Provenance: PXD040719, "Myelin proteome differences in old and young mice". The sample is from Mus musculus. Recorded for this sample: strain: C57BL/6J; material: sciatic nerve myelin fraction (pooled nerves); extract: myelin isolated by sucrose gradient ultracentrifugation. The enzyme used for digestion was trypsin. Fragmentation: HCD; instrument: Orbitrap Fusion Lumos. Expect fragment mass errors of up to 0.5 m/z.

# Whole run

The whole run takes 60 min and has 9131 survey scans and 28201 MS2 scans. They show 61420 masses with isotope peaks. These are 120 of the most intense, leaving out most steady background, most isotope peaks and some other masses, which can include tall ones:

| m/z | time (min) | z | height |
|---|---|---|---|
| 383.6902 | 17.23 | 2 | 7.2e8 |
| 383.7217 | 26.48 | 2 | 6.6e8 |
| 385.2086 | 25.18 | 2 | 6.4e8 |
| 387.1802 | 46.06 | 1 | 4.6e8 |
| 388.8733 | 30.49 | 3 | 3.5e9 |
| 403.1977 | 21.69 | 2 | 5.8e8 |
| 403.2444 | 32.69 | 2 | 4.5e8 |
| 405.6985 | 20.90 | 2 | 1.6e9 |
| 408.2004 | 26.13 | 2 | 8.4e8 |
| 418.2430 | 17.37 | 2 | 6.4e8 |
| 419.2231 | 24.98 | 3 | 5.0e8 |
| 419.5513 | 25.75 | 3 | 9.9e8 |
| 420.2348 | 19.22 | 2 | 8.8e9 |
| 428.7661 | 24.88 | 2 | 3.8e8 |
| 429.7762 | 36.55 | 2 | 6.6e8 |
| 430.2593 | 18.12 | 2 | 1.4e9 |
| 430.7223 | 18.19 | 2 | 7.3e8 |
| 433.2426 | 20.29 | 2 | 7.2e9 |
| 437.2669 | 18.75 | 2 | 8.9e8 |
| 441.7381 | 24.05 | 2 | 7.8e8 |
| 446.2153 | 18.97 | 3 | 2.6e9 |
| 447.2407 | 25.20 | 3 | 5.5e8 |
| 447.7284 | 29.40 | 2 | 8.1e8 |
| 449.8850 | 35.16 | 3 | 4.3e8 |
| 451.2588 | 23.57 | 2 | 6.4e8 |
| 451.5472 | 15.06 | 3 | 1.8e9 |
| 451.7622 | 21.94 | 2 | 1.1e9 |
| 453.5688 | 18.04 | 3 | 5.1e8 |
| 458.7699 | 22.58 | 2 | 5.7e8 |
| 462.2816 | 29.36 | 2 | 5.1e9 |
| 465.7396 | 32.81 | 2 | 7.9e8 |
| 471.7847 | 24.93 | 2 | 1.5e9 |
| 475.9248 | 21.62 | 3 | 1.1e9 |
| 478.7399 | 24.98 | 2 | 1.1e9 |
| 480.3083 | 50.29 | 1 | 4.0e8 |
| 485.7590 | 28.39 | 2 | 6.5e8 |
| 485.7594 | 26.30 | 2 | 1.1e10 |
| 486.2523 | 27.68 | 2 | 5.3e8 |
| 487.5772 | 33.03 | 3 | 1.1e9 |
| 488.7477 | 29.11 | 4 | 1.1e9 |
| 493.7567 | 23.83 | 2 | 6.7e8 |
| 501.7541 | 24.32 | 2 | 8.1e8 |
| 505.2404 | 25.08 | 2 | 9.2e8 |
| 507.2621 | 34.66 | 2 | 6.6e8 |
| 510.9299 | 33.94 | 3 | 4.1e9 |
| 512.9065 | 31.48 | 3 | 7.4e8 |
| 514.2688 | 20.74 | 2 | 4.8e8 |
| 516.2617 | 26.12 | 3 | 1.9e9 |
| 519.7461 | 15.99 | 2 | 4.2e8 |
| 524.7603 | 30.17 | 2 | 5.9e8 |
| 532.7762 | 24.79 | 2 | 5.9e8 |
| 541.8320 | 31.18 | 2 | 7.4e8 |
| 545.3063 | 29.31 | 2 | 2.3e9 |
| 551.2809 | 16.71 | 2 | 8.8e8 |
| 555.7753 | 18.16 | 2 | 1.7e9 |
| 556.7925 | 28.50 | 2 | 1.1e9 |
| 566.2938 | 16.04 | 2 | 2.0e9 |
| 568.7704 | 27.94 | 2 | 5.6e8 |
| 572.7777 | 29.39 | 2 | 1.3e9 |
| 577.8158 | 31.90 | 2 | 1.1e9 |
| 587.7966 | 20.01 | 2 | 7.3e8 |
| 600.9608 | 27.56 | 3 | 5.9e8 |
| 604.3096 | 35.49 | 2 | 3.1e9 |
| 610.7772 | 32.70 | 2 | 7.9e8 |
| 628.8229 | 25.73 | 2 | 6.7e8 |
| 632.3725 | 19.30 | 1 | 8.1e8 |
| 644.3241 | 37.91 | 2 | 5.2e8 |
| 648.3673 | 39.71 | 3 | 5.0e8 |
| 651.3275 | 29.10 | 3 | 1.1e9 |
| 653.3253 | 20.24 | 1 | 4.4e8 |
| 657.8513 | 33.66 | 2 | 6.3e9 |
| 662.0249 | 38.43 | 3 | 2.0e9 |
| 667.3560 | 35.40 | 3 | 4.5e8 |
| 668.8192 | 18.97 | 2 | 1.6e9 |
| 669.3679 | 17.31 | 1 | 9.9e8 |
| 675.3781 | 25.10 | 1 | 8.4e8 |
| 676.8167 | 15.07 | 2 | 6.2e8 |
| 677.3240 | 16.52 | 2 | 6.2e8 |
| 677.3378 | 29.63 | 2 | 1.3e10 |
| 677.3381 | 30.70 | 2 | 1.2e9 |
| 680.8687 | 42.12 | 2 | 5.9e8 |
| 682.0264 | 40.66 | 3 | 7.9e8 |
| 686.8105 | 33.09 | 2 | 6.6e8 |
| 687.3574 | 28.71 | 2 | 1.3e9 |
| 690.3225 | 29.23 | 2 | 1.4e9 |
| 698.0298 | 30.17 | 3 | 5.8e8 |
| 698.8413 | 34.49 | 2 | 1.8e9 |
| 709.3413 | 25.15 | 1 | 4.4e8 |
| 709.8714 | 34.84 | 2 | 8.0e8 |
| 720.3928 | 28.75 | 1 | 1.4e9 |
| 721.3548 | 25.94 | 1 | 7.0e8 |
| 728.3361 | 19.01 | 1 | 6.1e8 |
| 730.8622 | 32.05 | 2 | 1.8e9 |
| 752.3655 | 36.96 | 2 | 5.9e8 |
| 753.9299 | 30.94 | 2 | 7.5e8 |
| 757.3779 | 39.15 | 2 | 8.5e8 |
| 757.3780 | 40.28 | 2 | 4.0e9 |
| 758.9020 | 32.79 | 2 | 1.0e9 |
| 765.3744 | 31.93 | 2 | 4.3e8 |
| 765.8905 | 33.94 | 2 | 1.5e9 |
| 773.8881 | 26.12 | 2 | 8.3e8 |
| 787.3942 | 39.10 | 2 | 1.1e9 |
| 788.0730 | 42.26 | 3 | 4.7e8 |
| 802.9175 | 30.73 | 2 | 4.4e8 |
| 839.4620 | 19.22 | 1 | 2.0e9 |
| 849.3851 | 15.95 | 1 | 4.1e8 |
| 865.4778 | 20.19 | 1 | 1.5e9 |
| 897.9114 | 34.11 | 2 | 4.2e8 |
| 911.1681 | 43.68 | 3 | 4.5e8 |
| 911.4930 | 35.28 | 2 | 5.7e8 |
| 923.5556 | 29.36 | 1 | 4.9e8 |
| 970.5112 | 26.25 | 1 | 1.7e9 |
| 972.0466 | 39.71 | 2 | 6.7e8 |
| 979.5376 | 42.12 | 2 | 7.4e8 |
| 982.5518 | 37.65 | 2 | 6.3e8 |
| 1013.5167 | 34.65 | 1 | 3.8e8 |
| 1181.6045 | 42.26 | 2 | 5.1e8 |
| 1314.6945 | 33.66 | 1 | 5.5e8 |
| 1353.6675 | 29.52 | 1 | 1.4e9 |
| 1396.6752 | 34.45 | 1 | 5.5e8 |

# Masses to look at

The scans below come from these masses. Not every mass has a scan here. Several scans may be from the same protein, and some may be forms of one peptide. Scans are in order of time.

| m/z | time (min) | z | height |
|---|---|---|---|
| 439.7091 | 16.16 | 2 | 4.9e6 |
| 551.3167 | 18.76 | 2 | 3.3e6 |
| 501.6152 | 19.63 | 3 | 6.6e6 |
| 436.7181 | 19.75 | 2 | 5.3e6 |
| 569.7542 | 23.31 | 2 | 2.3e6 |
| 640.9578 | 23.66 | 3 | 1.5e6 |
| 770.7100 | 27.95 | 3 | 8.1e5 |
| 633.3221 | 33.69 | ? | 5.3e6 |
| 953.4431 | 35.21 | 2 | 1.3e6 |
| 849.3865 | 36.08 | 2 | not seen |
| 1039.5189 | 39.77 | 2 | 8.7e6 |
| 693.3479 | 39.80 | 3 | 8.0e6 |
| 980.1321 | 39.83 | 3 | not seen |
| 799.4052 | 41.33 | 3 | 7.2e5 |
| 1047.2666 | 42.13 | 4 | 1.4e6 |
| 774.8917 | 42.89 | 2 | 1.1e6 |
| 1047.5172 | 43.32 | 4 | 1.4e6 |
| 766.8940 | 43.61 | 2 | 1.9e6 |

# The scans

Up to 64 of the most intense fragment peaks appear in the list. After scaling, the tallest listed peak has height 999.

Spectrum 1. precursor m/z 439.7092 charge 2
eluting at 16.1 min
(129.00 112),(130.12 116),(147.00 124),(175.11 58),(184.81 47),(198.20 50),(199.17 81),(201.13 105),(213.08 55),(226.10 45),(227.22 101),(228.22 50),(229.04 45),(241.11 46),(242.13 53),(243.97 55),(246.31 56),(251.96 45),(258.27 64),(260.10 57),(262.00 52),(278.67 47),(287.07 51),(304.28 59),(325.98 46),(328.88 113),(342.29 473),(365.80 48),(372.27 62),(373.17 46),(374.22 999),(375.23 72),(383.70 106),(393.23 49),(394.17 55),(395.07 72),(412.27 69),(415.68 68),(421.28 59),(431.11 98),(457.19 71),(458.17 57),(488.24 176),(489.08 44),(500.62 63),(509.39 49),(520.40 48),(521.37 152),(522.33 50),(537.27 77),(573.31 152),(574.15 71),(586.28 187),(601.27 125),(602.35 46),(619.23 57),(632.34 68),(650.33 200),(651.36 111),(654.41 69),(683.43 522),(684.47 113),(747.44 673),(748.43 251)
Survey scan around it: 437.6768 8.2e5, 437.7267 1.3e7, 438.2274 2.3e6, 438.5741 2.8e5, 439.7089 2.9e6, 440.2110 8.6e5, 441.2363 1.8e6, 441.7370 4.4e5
Fragment matches:
m/z 147.00: y1
m/z 260.10: y2
m/z 374.22: y3
m/z 521.37: y4
m/z 650.33: y5
m/z 747.44: y6
m/z 619.23: b5
m/z 129.00: y1-H2O
m/z 130.12: y1-NH3
m/z 632.34: y5-H2O
m/z 601.27: b5-H2O
m/z 201.13: a2
m/z 375.23: y3 isotope
m/z 522.33: y4 isotope
m/z 651.36: y5 isotope
m/z 748.43: y6 isotope
Ranked matches:
1) MPEM[Oxidation]NIK (0.90)
From: AHNAK nucleoprotein (Ahnak, E9Q616)

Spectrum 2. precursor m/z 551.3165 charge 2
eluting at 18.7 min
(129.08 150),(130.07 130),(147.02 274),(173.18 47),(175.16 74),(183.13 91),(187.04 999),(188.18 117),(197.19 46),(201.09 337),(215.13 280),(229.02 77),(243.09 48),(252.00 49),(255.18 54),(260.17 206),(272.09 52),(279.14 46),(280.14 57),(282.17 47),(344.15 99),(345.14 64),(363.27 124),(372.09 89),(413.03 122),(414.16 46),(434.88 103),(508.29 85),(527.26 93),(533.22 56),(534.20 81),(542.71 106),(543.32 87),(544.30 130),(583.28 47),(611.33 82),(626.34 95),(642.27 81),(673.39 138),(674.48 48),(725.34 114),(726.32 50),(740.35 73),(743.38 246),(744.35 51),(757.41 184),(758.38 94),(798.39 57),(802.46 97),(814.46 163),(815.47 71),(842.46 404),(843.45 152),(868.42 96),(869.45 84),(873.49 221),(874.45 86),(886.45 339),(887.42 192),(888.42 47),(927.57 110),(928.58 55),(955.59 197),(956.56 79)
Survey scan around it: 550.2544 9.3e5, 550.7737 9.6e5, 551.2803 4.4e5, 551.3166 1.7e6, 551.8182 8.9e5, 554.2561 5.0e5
Fragment matches:
m/z 147.02: y1
m/z 260.17: y2
m/z 673.39: y6
m/z 802.46: y7
m/z 243.09: b2
m/z 279.14: b5++
m/z 743.38: b7
m/z 842.46: b8
m/z 129.08: y1-H2O
m/z 282.17: b3-H2O
m/z 626.34: b6-H2O
m/z 725.34: b7-H2O
m/z 215.13: a2
m/z 272.09: a3
m/z 814.46: a8
m/z 955.59: b9 or y9-H2O
m/z 674.48: y6 isotope
m/z 744.35: b7 isotope
m/z 843.45: b8 isotope
Ranked matches:
1) QNGEKSVVLK (0.95)
From: Cytotoxic and regulatory T-cell molecule (Crtam, Q149L7)

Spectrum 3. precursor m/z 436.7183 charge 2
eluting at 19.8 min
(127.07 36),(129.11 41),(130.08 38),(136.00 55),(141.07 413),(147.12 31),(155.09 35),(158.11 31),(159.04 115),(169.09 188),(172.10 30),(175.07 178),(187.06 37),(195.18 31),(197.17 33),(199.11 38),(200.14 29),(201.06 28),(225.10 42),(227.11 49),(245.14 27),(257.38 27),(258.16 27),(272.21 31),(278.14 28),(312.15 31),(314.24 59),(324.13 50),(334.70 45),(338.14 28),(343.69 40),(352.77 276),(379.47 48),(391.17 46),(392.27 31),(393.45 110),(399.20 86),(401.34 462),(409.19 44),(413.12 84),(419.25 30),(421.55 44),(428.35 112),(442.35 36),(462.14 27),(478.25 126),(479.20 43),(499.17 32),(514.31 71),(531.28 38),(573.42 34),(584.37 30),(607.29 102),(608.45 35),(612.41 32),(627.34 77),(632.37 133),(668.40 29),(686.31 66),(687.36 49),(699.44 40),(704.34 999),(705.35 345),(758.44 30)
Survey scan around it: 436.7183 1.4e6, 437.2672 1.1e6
Fragment matches:
m/z 175.07: y1
m/z 278.14: y2
m/z 391.17: y3
m/z 478.25: y4
m/z 607.29: y5
m/z 704.34: y6
m/z 352.77: y6++
m/z 401.34: y7++
m/z 169.09: b2
m/z 158.11: y1-NH3
m/z 686.31: y6-H2O
m/z 141.07: a2
m/z 479.20: y4 isotope
m/z 608.45: y5 isotope
m/z 705.35: y6 isotope
Ranked matches:
1) APPESLCR (0.99)
From: N(G),N(G)-dimethylarginine dimethylaminohydrolase 1 (Ddah1, Q9CWS0)

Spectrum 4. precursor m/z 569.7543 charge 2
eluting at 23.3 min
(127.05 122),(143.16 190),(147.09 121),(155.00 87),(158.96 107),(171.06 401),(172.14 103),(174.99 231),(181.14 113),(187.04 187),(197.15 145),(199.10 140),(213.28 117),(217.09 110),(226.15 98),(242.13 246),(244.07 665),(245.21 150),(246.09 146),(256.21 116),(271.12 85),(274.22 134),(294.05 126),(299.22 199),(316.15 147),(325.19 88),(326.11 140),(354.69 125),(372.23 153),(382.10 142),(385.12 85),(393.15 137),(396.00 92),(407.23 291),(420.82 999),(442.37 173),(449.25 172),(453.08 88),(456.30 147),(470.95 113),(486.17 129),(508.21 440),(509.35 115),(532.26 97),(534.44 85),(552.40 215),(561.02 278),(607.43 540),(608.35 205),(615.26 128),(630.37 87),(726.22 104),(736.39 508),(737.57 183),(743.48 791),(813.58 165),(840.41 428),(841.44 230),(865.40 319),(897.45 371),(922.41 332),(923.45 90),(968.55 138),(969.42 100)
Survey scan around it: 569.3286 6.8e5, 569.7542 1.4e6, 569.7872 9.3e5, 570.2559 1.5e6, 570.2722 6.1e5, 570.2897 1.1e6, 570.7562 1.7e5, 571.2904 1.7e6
Fragment matches:
m/z 174.99: y1
m/z 393.15: y3
m/z 508.21: y4
m/z 607.43: y5
m/z 736.39: y6
m/z 865.40: y7
m/z 922.41: y8
m/z 217.09: b2
m/z 274.22: b3
m/z 532.26: b5
m/z 199.10: b2-H2O
m/z 385.12: b4-H2O
m/z 561.02: p-H2O++
m/z 509.35: y4 isotope
m/z 608.35: y5 isotope
m/z 737.57: y6 isotope
m/z 923.45: y8 isotope
Ranked matches:
1) SQ[Deamidated]GEEVDFAR (0.99)
From: N(G),N(G)-dimethylarginine dimethylaminohydrolase 1 (Ddah1, Q9CWS0)

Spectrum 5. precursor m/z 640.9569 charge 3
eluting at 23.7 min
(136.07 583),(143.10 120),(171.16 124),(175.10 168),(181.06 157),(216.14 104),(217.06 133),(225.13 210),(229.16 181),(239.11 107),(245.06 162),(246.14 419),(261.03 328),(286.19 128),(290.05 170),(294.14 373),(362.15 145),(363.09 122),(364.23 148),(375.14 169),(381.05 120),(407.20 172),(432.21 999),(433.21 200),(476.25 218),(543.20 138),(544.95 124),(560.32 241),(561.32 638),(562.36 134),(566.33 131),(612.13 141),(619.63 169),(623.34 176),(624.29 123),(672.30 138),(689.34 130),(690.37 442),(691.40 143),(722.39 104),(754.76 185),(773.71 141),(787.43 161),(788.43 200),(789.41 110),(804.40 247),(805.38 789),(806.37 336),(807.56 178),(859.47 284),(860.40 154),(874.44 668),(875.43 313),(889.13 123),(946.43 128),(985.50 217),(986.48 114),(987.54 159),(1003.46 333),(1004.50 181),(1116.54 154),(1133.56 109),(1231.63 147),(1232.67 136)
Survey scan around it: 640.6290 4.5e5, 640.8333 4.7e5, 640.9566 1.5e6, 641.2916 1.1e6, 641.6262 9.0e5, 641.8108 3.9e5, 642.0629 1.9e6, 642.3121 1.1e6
Fragment matches:
m/z 175.10: y1
m/z 246.14: y2
m/z 375.14: y3
m/z 432.21: y4
m/z 561.32: y5
m/z 690.37: y6
m/z 805.38: y7
m/z 1133.56: y11
m/z 889.13: y16++
m/z 788.43: b7
m/z 859.47: b8
m/z 946.43: b9
m/z 1003.46: b10
m/z 1116.54: b11
m/z 1231.63: b12
m/z 229.16: y2-NH3
m/z 985.50: b10-H2O
m/z 136.07: imm. Y
m/z 433.21: y4 isotope
m/z 562.36: y5 isotope
m/z 691.40: y6 isotope
m/z 789.41: b7 isotope
m/z 806.37: y7 isotope
m/z 860.40: b8 isotope
m/z 986.48: b10-H2O isotope
m/z 1004.50: b10 isotope
m/z 1232.67: b12 isotope
Ranked matches:
1) GSYLTHEASGLDEQ[Deamidated]GEAR (0.95)
From: Cell adhesion molecule 4 (Cadm4, Q8R464)

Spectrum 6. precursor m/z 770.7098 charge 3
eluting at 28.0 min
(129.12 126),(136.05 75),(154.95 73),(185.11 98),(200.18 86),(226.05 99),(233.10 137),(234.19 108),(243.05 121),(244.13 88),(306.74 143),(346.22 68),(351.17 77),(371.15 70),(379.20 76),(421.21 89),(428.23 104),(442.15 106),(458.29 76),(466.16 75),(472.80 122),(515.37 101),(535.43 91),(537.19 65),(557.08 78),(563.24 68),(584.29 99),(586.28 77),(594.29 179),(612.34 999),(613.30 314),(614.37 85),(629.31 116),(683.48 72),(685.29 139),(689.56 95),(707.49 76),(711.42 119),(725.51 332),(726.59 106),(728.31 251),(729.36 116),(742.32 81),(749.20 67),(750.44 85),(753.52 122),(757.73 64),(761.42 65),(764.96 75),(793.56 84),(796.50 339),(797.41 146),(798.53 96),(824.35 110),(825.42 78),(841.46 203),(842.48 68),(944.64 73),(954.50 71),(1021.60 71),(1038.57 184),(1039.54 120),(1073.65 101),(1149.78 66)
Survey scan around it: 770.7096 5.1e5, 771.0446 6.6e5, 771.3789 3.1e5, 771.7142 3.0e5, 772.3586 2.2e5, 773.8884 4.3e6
Fragment matches: -
Ranked matches: unassigned

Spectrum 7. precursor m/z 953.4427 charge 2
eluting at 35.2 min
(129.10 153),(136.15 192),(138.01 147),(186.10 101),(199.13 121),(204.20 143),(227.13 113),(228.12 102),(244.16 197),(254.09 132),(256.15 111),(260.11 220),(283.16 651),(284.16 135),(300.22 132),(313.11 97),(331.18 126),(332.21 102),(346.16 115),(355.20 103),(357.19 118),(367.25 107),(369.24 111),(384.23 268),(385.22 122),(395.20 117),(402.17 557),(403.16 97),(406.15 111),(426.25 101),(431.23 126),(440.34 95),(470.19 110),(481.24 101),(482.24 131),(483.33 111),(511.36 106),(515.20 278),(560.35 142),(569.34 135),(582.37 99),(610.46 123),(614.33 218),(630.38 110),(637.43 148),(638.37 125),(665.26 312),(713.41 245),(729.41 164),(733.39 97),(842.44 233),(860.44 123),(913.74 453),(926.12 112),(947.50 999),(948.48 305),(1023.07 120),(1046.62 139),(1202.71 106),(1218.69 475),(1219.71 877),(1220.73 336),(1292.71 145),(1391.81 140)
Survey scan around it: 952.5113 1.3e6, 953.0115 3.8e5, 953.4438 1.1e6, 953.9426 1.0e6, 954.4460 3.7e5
Fragment matches:
m/z 665.26: y6
m/z 947.50: y9
m/z 1046.62: y10
m/z 1292.71: y12
m/z 260.11: b3
m/z 331.18: b4
m/z 402.17: b5
m/z 515.20: b6
m/z 614.33: b7
m/z 729.41: b8
m/z 860.44: b9
m/z 313.11: b4-H2O
m/z 384.23: b5-H2O
m/z 842.44: b9-H2O
m/z 403.16: b5 isotope
m/z 948.48: y9 isotope
Ranked matches:
1) SGDAAIVDMVPGKPMCVES (0.99)
From: Elongation factor 1-alpha 1 (Eef1a1, P10126)

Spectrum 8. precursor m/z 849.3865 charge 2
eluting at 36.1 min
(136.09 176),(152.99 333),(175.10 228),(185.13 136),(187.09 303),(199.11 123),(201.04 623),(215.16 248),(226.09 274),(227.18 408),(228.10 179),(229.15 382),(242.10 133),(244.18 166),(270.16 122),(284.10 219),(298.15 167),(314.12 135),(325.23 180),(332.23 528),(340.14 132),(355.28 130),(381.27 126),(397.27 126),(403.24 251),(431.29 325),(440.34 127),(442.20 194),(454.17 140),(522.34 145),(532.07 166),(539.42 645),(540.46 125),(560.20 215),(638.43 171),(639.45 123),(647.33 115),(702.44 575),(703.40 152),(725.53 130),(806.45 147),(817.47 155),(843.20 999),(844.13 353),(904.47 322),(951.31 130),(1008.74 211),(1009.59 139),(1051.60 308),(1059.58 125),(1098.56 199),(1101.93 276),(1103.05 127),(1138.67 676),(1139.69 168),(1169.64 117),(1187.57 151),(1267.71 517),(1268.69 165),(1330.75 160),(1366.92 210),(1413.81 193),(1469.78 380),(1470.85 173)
Fragment matches:
m/z 175.10: y1
m/z 539.42: y5
m/z 702.44: y6
m/z 817.47: y7
m/z 904.47: y8
m/z 1051.60: y9
m/z 1138.67: y10
m/z 1267.71: y11
m/z 1469.78: y13
m/z 229.15: b2
m/z 332.23: b3
m/z 431.29: b4
m/z 560.20: b5
m/z 647.33: b6
m/z 215.16: y2-NH3
m/z 522.34: y5-NH3
m/z 314.12: b3-H2O
m/z 403.24: a4
m/z 136.09: imm. Y
m/z 540.46: y5 isotope
m/z 703.40: y6 isotope
m/z 1139.69: y10 isotope
m/z 1268.69: y11 isotope
m/z 1470.85: y13 isotope
Ranked matches:
1) PMCVESFSDYPPLGR (0.99)
From: Elongation factor 1-alpha 1 (Eef1a1, P10126)

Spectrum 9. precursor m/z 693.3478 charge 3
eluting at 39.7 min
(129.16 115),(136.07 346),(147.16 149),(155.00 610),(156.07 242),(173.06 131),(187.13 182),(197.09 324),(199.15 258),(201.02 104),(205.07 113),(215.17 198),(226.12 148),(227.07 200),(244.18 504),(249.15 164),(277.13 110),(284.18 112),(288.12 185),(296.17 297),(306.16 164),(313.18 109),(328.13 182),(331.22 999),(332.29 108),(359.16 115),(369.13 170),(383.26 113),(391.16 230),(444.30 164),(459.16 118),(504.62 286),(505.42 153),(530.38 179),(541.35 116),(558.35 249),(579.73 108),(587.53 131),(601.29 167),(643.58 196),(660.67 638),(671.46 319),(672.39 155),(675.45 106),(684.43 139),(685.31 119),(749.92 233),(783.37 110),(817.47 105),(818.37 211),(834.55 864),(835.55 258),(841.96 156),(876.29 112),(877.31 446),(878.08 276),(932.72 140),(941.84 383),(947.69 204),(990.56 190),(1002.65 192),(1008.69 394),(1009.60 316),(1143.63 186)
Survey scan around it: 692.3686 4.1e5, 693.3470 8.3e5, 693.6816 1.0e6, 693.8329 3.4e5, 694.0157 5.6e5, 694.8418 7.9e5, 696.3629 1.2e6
Fragment matches:
m/z 147.16: y1
m/z 331.22: y3
m/z 444.30: y4
m/z 558.35: y5
m/z 671.46: y6
m/z 834.55: y7
m/z 947.69: y8
m/z 932.72: y17++
m/z 215.17: b2
m/z 818.37: b15++
m/z 129.16: y1-H2O
m/z 313.18: y3-H2O
m/z 541.35: y5-NH3
m/z 817.47: y7-NH3
m/z 187.13: a2
m/z 383.26: a4
m/z 136.07: imm. Y
m/z 672.39: y6 isotope
m/z 835.55: y7 isotope
Ranked matches:
1) LTVPDDMAANCIYLNIPSK (0.85)
2) LTVPDDMAANCIYLNISPK (0.05)
The order of two neighbouring residues is in doubt.
From: N(G),N(G)-dimethylarginine dimethylaminohydrolase 1 (Ddah1, Q9CWS0)

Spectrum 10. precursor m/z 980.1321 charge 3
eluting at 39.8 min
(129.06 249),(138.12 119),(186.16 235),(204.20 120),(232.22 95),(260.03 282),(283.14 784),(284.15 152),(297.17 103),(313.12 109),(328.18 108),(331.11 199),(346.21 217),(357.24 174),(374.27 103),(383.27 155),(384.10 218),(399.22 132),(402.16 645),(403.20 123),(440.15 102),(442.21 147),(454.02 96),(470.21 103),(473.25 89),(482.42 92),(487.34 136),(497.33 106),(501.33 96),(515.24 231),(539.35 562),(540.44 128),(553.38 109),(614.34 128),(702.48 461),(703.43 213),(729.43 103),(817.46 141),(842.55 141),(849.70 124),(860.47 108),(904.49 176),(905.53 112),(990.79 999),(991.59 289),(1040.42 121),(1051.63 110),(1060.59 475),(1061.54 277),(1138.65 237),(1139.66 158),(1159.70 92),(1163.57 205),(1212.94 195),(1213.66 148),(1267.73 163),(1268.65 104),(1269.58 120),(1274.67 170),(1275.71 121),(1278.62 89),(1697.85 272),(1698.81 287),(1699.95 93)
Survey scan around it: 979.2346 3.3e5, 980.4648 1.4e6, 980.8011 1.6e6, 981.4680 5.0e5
Relative to scan 7, the neutral mass is about 1032.50 Da heavier. Shared peaks include that scan's b3, b4, b5, b6, b7, b8 and b9. Moved by the same mass: scan 7's y6 to 1697.85 (y15 here).
Fragment matches:
m/z 232.22: y2
m/z 442.21: y4
m/z 539.35: y5
m/z 702.48: y6
m/z 817.46: y7
m/z 904.49: y8
m/z 1051.63: y9
m/z 1138.65: y10
m/z 1267.73: y11
m/z 1697.85: y15
m/z 849.70: y15++
m/z 990.79: y18++
m/z 1040.42: y19++
m/z 1212.94: y22++
m/z 1269.58: y23++
m/z 260.03: b3
m/z 331.11: b4
m/z 402.16: b5
m/z 515.24: b6
m/z 614.34: b7
m/z 729.43: b8
m/z 860.47: b9
m/z 328.18: y3-NH3
m/z 313.12: b4-H2O
m/z 384.10: b5-H2O
m/z 497.33: b6-H2O
m/z 1213.66: a13
m/z 403.20: b5 isotope
m/z 540.44: y5 isotope
m/z 703.43: y6 isotope
m/z 905.53: y8 isotope
m/z 1139.66: y10 isotope
m/z 1268.65: y11 isotope
m/z 1698.81: y15 isotope
Ranked matches:
1) SGDAAIVDMVPGKPMCVESFSDYPPLGR (0.99)
From: Elongation factor 1-alpha 1 (Eef1a1, P10126)

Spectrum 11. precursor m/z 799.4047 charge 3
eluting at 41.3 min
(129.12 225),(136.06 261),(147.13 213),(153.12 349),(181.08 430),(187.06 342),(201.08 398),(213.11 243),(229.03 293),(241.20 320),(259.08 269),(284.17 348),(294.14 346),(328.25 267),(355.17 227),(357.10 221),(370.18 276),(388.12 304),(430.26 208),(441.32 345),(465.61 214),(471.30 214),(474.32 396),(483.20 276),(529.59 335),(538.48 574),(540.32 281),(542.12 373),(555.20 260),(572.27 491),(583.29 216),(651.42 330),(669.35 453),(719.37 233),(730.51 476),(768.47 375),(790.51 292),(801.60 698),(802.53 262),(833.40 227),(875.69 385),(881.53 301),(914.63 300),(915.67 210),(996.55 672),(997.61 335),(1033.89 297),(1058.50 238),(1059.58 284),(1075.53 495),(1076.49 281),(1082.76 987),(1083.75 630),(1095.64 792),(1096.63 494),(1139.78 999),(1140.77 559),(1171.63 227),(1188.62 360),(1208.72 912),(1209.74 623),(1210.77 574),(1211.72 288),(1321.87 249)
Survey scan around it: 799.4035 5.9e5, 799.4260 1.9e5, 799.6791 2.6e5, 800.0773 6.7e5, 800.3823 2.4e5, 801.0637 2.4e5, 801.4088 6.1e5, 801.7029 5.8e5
Fragment matches:
m/z 147.13: y1
m/z 284.17: y2
m/z 540.32: y4
m/z 669.35: y5
m/z 768.47: y6
m/z 881.53: y7
m/z 996.55: y8
m/z 1095.64: y9
m/z 1208.72: y10
m/z 1321.87: y11
m/z 181.08: b1
m/z 294.14: b2
m/z 572.27: b4
m/z 719.37: b5
m/z 833.40: b6
m/z 474.32: b7++
m/z 1075.53: b8
m/z 538.48: b8++
m/z 1188.62: b9
m/z 651.42: b10++
m/z 129.12: y1-H2O
m/z 1058.50: b8-NH3
m/z 153.12: a1
m/z 441.32: y11+++ or y7++
m/z 136.06: imm. Y
m/z 997.61: y8 isotope
m/z 1076.49: b8 isotope
m/z 1096.63: y9 isotope
m/z 1209.74: y10 isotope
Ranked matches:
1) [Carbamyl]-HIDYFNNQIIVDLVEQQHK (0.70)
From: Unconventional myosin-Id (Myo1d, Q5SYD0), if the peptide is right

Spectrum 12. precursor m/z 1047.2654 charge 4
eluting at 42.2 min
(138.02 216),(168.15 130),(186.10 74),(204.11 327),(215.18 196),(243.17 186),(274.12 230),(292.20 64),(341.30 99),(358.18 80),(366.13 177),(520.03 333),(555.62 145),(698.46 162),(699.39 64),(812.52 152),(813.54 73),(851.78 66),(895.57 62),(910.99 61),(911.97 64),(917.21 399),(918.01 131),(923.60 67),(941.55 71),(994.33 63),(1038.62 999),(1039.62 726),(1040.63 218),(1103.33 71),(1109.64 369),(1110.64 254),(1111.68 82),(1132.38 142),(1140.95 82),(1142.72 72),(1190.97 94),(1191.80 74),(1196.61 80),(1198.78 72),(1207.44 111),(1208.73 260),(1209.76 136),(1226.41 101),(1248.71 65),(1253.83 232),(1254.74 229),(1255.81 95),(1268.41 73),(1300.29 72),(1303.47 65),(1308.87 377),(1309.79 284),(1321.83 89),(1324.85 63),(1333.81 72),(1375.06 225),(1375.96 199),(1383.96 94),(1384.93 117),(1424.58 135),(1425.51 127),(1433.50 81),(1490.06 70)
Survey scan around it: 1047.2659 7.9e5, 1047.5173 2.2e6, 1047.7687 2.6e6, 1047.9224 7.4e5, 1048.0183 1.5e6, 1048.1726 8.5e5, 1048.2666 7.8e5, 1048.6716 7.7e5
Fragment matches:
m/z 274.12: y2
m/z 698.46: y6
m/z 812.52: y7
m/z 941.55: y8
m/z 1038.62: y9
m/z 520.03: y9++
m/z 1109.64: y10
m/z 555.62: y10++
m/z 1208.73: y11
m/z 1321.83: y12
m/z 1384.93: y25++
m/z 243.17: b2
m/z 358.18: b3
m/z 1226.41: b21++
m/z 1383.96: b24++
m/z 1433.50: b25++
m/z 1490.06: b26++
m/z 215.18: a2
m/z 699.39: y6 isotope
m/z 813.54: y7 isotope
m/z 1039.62: y9 isotope
m/z 1110.64: y10 isotope
m/z 1209.76: y11 isotope
Ranked matches:
1) LEDEGGYFCQLYTEDTHHQIATLTVLVAPENPVVEVR (0.99)
From: Cell adhesion molecule 4 (Cadm4, Q8R464)

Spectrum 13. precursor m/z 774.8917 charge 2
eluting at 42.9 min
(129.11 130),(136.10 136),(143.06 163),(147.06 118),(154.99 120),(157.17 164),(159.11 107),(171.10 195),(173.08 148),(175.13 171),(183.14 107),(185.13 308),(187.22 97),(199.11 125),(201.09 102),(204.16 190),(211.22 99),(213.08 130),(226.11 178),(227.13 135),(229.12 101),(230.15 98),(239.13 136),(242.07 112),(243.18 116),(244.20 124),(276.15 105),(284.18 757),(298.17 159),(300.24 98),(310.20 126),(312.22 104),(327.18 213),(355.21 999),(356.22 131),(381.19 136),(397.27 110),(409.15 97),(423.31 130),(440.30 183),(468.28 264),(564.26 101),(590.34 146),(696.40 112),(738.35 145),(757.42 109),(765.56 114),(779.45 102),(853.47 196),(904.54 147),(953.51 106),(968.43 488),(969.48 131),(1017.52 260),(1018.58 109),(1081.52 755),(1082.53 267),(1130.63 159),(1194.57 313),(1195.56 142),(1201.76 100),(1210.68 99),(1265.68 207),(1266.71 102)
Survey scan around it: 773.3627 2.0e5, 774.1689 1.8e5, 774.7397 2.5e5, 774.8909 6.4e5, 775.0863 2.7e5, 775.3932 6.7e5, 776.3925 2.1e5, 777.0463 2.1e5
Fragment matches:
m/z 147.06: y1
m/z 204.16: y2
m/z 564.26: y5
m/z 738.35: y7
m/z 853.47: y8
m/z 968.43: y9
m/z 1081.52: y10
m/z 1194.57: y11
m/z 1265.68: y12
m/z 171.10: b2
m/z 284.18: b3
m/z 355.21: b4
m/z 468.28: b5
m/z 696.40: b7
m/z 129.11: y1-H2O
m/z 143.06: a2
m/z 327.18: a4
m/z 440.30: a5
m/z 356.22: b4 isotope
m/z 969.48: y9 isotope
m/z 1082.53: y10 isotope
m/z 1195.56: y11 isotope
m/z 1266.71: y12 isotope
Ranked matches:
1) GIIAILDDACM[Oxidation]NVGK (0.99)
From: Unconventional myosin-Id (Myo1d, Q5SYD0)

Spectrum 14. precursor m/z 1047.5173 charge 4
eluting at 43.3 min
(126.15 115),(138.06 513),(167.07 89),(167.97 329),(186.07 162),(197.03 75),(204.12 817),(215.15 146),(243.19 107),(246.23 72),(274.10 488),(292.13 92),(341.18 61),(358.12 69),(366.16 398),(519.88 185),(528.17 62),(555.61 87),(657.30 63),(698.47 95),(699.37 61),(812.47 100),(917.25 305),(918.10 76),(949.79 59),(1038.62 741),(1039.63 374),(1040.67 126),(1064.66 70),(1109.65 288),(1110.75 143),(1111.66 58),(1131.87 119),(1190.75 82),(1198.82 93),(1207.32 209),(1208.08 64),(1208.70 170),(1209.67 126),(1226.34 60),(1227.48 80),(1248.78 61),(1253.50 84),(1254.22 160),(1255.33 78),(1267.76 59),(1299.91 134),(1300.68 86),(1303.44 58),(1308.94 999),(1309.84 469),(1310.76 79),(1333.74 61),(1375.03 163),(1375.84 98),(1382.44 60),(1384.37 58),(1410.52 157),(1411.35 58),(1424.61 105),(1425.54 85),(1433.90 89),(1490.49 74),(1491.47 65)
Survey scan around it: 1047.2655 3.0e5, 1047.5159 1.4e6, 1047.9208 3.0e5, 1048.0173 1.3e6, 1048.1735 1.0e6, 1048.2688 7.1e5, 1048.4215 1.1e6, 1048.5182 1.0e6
Fragment matches:
m/z 274.10: y2
m/z 138.06: y2++
m/z 698.47: y6
m/z 812.47: y7
m/z 1038.62: y9
m/z 519.88: y9++
m/z 1109.65: y10
m/z 555.61: y10++
m/z 1208.70: y11
m/z 243.19: b2
m/z 358.12: b3
m/z 1226.34: b21++
m/z 1267.76: b22-H2O++
m/z 215.15: a2
m/z 1227.48: a11
m/z 1190.75: b20++ or y11-H2O
m/z 1424.61: b25-H2O++ or b25-NH3++
m/z 1039.63: y9 isotope
m/z 1110.75: y10 isotope
m/z 1209.67: y11 isotope
Ranked matches:
1) LEDEGGYFCQLYTEDTHHQIATLTVLVAPENPVVEVR picked at isotope +1 (0.90)
From: Cell adhesion molecule 4 (Cadm4, Q8R464)

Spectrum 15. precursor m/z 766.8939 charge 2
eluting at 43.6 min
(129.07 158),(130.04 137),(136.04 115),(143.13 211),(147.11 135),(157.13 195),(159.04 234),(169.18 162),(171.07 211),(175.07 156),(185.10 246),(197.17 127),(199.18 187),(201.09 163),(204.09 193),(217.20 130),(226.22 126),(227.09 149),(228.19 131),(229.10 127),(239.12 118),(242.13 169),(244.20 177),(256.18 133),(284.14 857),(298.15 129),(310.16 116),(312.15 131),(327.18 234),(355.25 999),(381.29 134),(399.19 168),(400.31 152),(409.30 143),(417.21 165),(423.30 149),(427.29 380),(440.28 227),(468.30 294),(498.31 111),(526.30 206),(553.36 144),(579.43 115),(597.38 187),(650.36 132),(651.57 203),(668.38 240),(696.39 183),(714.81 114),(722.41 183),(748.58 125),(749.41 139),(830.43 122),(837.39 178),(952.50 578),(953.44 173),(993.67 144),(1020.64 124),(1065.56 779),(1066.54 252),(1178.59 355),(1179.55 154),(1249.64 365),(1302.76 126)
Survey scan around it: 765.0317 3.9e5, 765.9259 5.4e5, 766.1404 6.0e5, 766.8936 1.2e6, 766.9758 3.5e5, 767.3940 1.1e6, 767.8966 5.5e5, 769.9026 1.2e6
Relative to scan 13, the neutral mass is about 16.00 Da lighter. Shared peaks include scan 13's b2, b3, b4, b5, b7, y1 and y2. Moved by the same mass: scan 13's y7 to 722.41, y8 to 837.39, y9 to 952.50, y10 to 1065.56, y11 to 1178.59.
Fragment matches:
m/z 147.11: y1
m/z 204.09: y2
m/z 417.21: y4
m/z 651.57: y6
m/z 722.41: y7
m/z 837.39: y8
m/z 952.50: y9
m/z 1065.56: y10
m/z 1178.59: y11
m/z 1249.64: y12
m/z 171.07: b2
m/z 284.14: b3
m/z 355.25: b4
m/z 468.30: b5
m/z 696.39: b7
m/z 129.07: y1-H2O
m/z 399.19: y4-H2O
m/z 143.13: a2
m/z 256.18: a3
m/z 327.18: a4
m/z 440.28: a5
m/z 553.36: a6
m/z 953.44: y9 isotope
m/z 1066.54: y10 isotope
m/z 1179.55: y11 isotope
Ranked matches:
1) GIIAILDDACMNVGK (0.99)
From: Unconventional myosin-Id (Myo1d, Q5SYD0)

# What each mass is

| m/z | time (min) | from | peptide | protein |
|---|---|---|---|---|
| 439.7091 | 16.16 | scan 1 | MPEM[Oxidation]NIK | Ahnak |
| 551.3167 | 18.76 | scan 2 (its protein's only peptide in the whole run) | QNGEKSVVLK | Crtam (rests on one peptide) |
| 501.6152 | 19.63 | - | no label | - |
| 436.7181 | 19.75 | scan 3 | APPESLCR | Ddah1 |
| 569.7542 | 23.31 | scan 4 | SQ[Deamidated]GEEVDFAR | Ddah1 |
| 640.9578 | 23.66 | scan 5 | GSYLTHEASGLDEQ[Deamidated]GEAR | Cadm4 |
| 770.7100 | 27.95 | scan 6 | no label | - |
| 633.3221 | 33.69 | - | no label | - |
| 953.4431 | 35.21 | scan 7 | SGDAAIVDMVPGKPMCVES | Eef1a1 |
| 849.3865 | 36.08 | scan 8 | PMCVESFSDYPPLGR | Eef1a1 |
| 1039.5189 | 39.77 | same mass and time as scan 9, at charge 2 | LTVPDDMAANCIYLNIPSK | Ddah1 |
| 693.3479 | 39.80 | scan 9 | LTVPDDMAANCIYLNIPSK | Ddah1 |
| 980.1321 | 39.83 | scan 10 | SGDAAIVDMVPGKPMCVESFSDYPPLGR | Eef1a1 |
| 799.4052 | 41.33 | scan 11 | [Carbamyl]-HIDYFNNQIIVDLVEQQHK (uncertain) | Myo1d, if the peptide is right |
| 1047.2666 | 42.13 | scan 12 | LEDEGGYFCQLYTEDTHHQIATLTVLVAPENPVVEVR | Cadm4 |
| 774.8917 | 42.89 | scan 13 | GIIAILDDACM[Oxidation]NVGK | Myo1d |
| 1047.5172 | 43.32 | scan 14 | LEDEGGYFCQLYTEDTHHQIATLTVLVAPENPVVEVR picked at isotope +1 | Cadm4 |
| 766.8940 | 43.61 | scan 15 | GIIAILDDACMNVGK | Myo1d |

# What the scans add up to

- Scans 3, 4 and 9: 3 peptides of N(G),N(G)-dimethylarginine dimethylaminohydrolase 1 (Ddah1, Q9CWS0). These scans cover residues 20-27, 33-42 and 212-230 of its 285 residues.
- Scans 5, 12 and 14: 2 peptides of Cell adhesion molecule 4 (Cadm4, Q8R464). These scans cover residues 96-132 and 353-370 of its 388 residues.
- Scans 7, 8 and 10: 3 peptides of Elongation factor 1-alpha 1 (Eef1a1, P10126). These scans cover residues 396-423 of its 462 residues.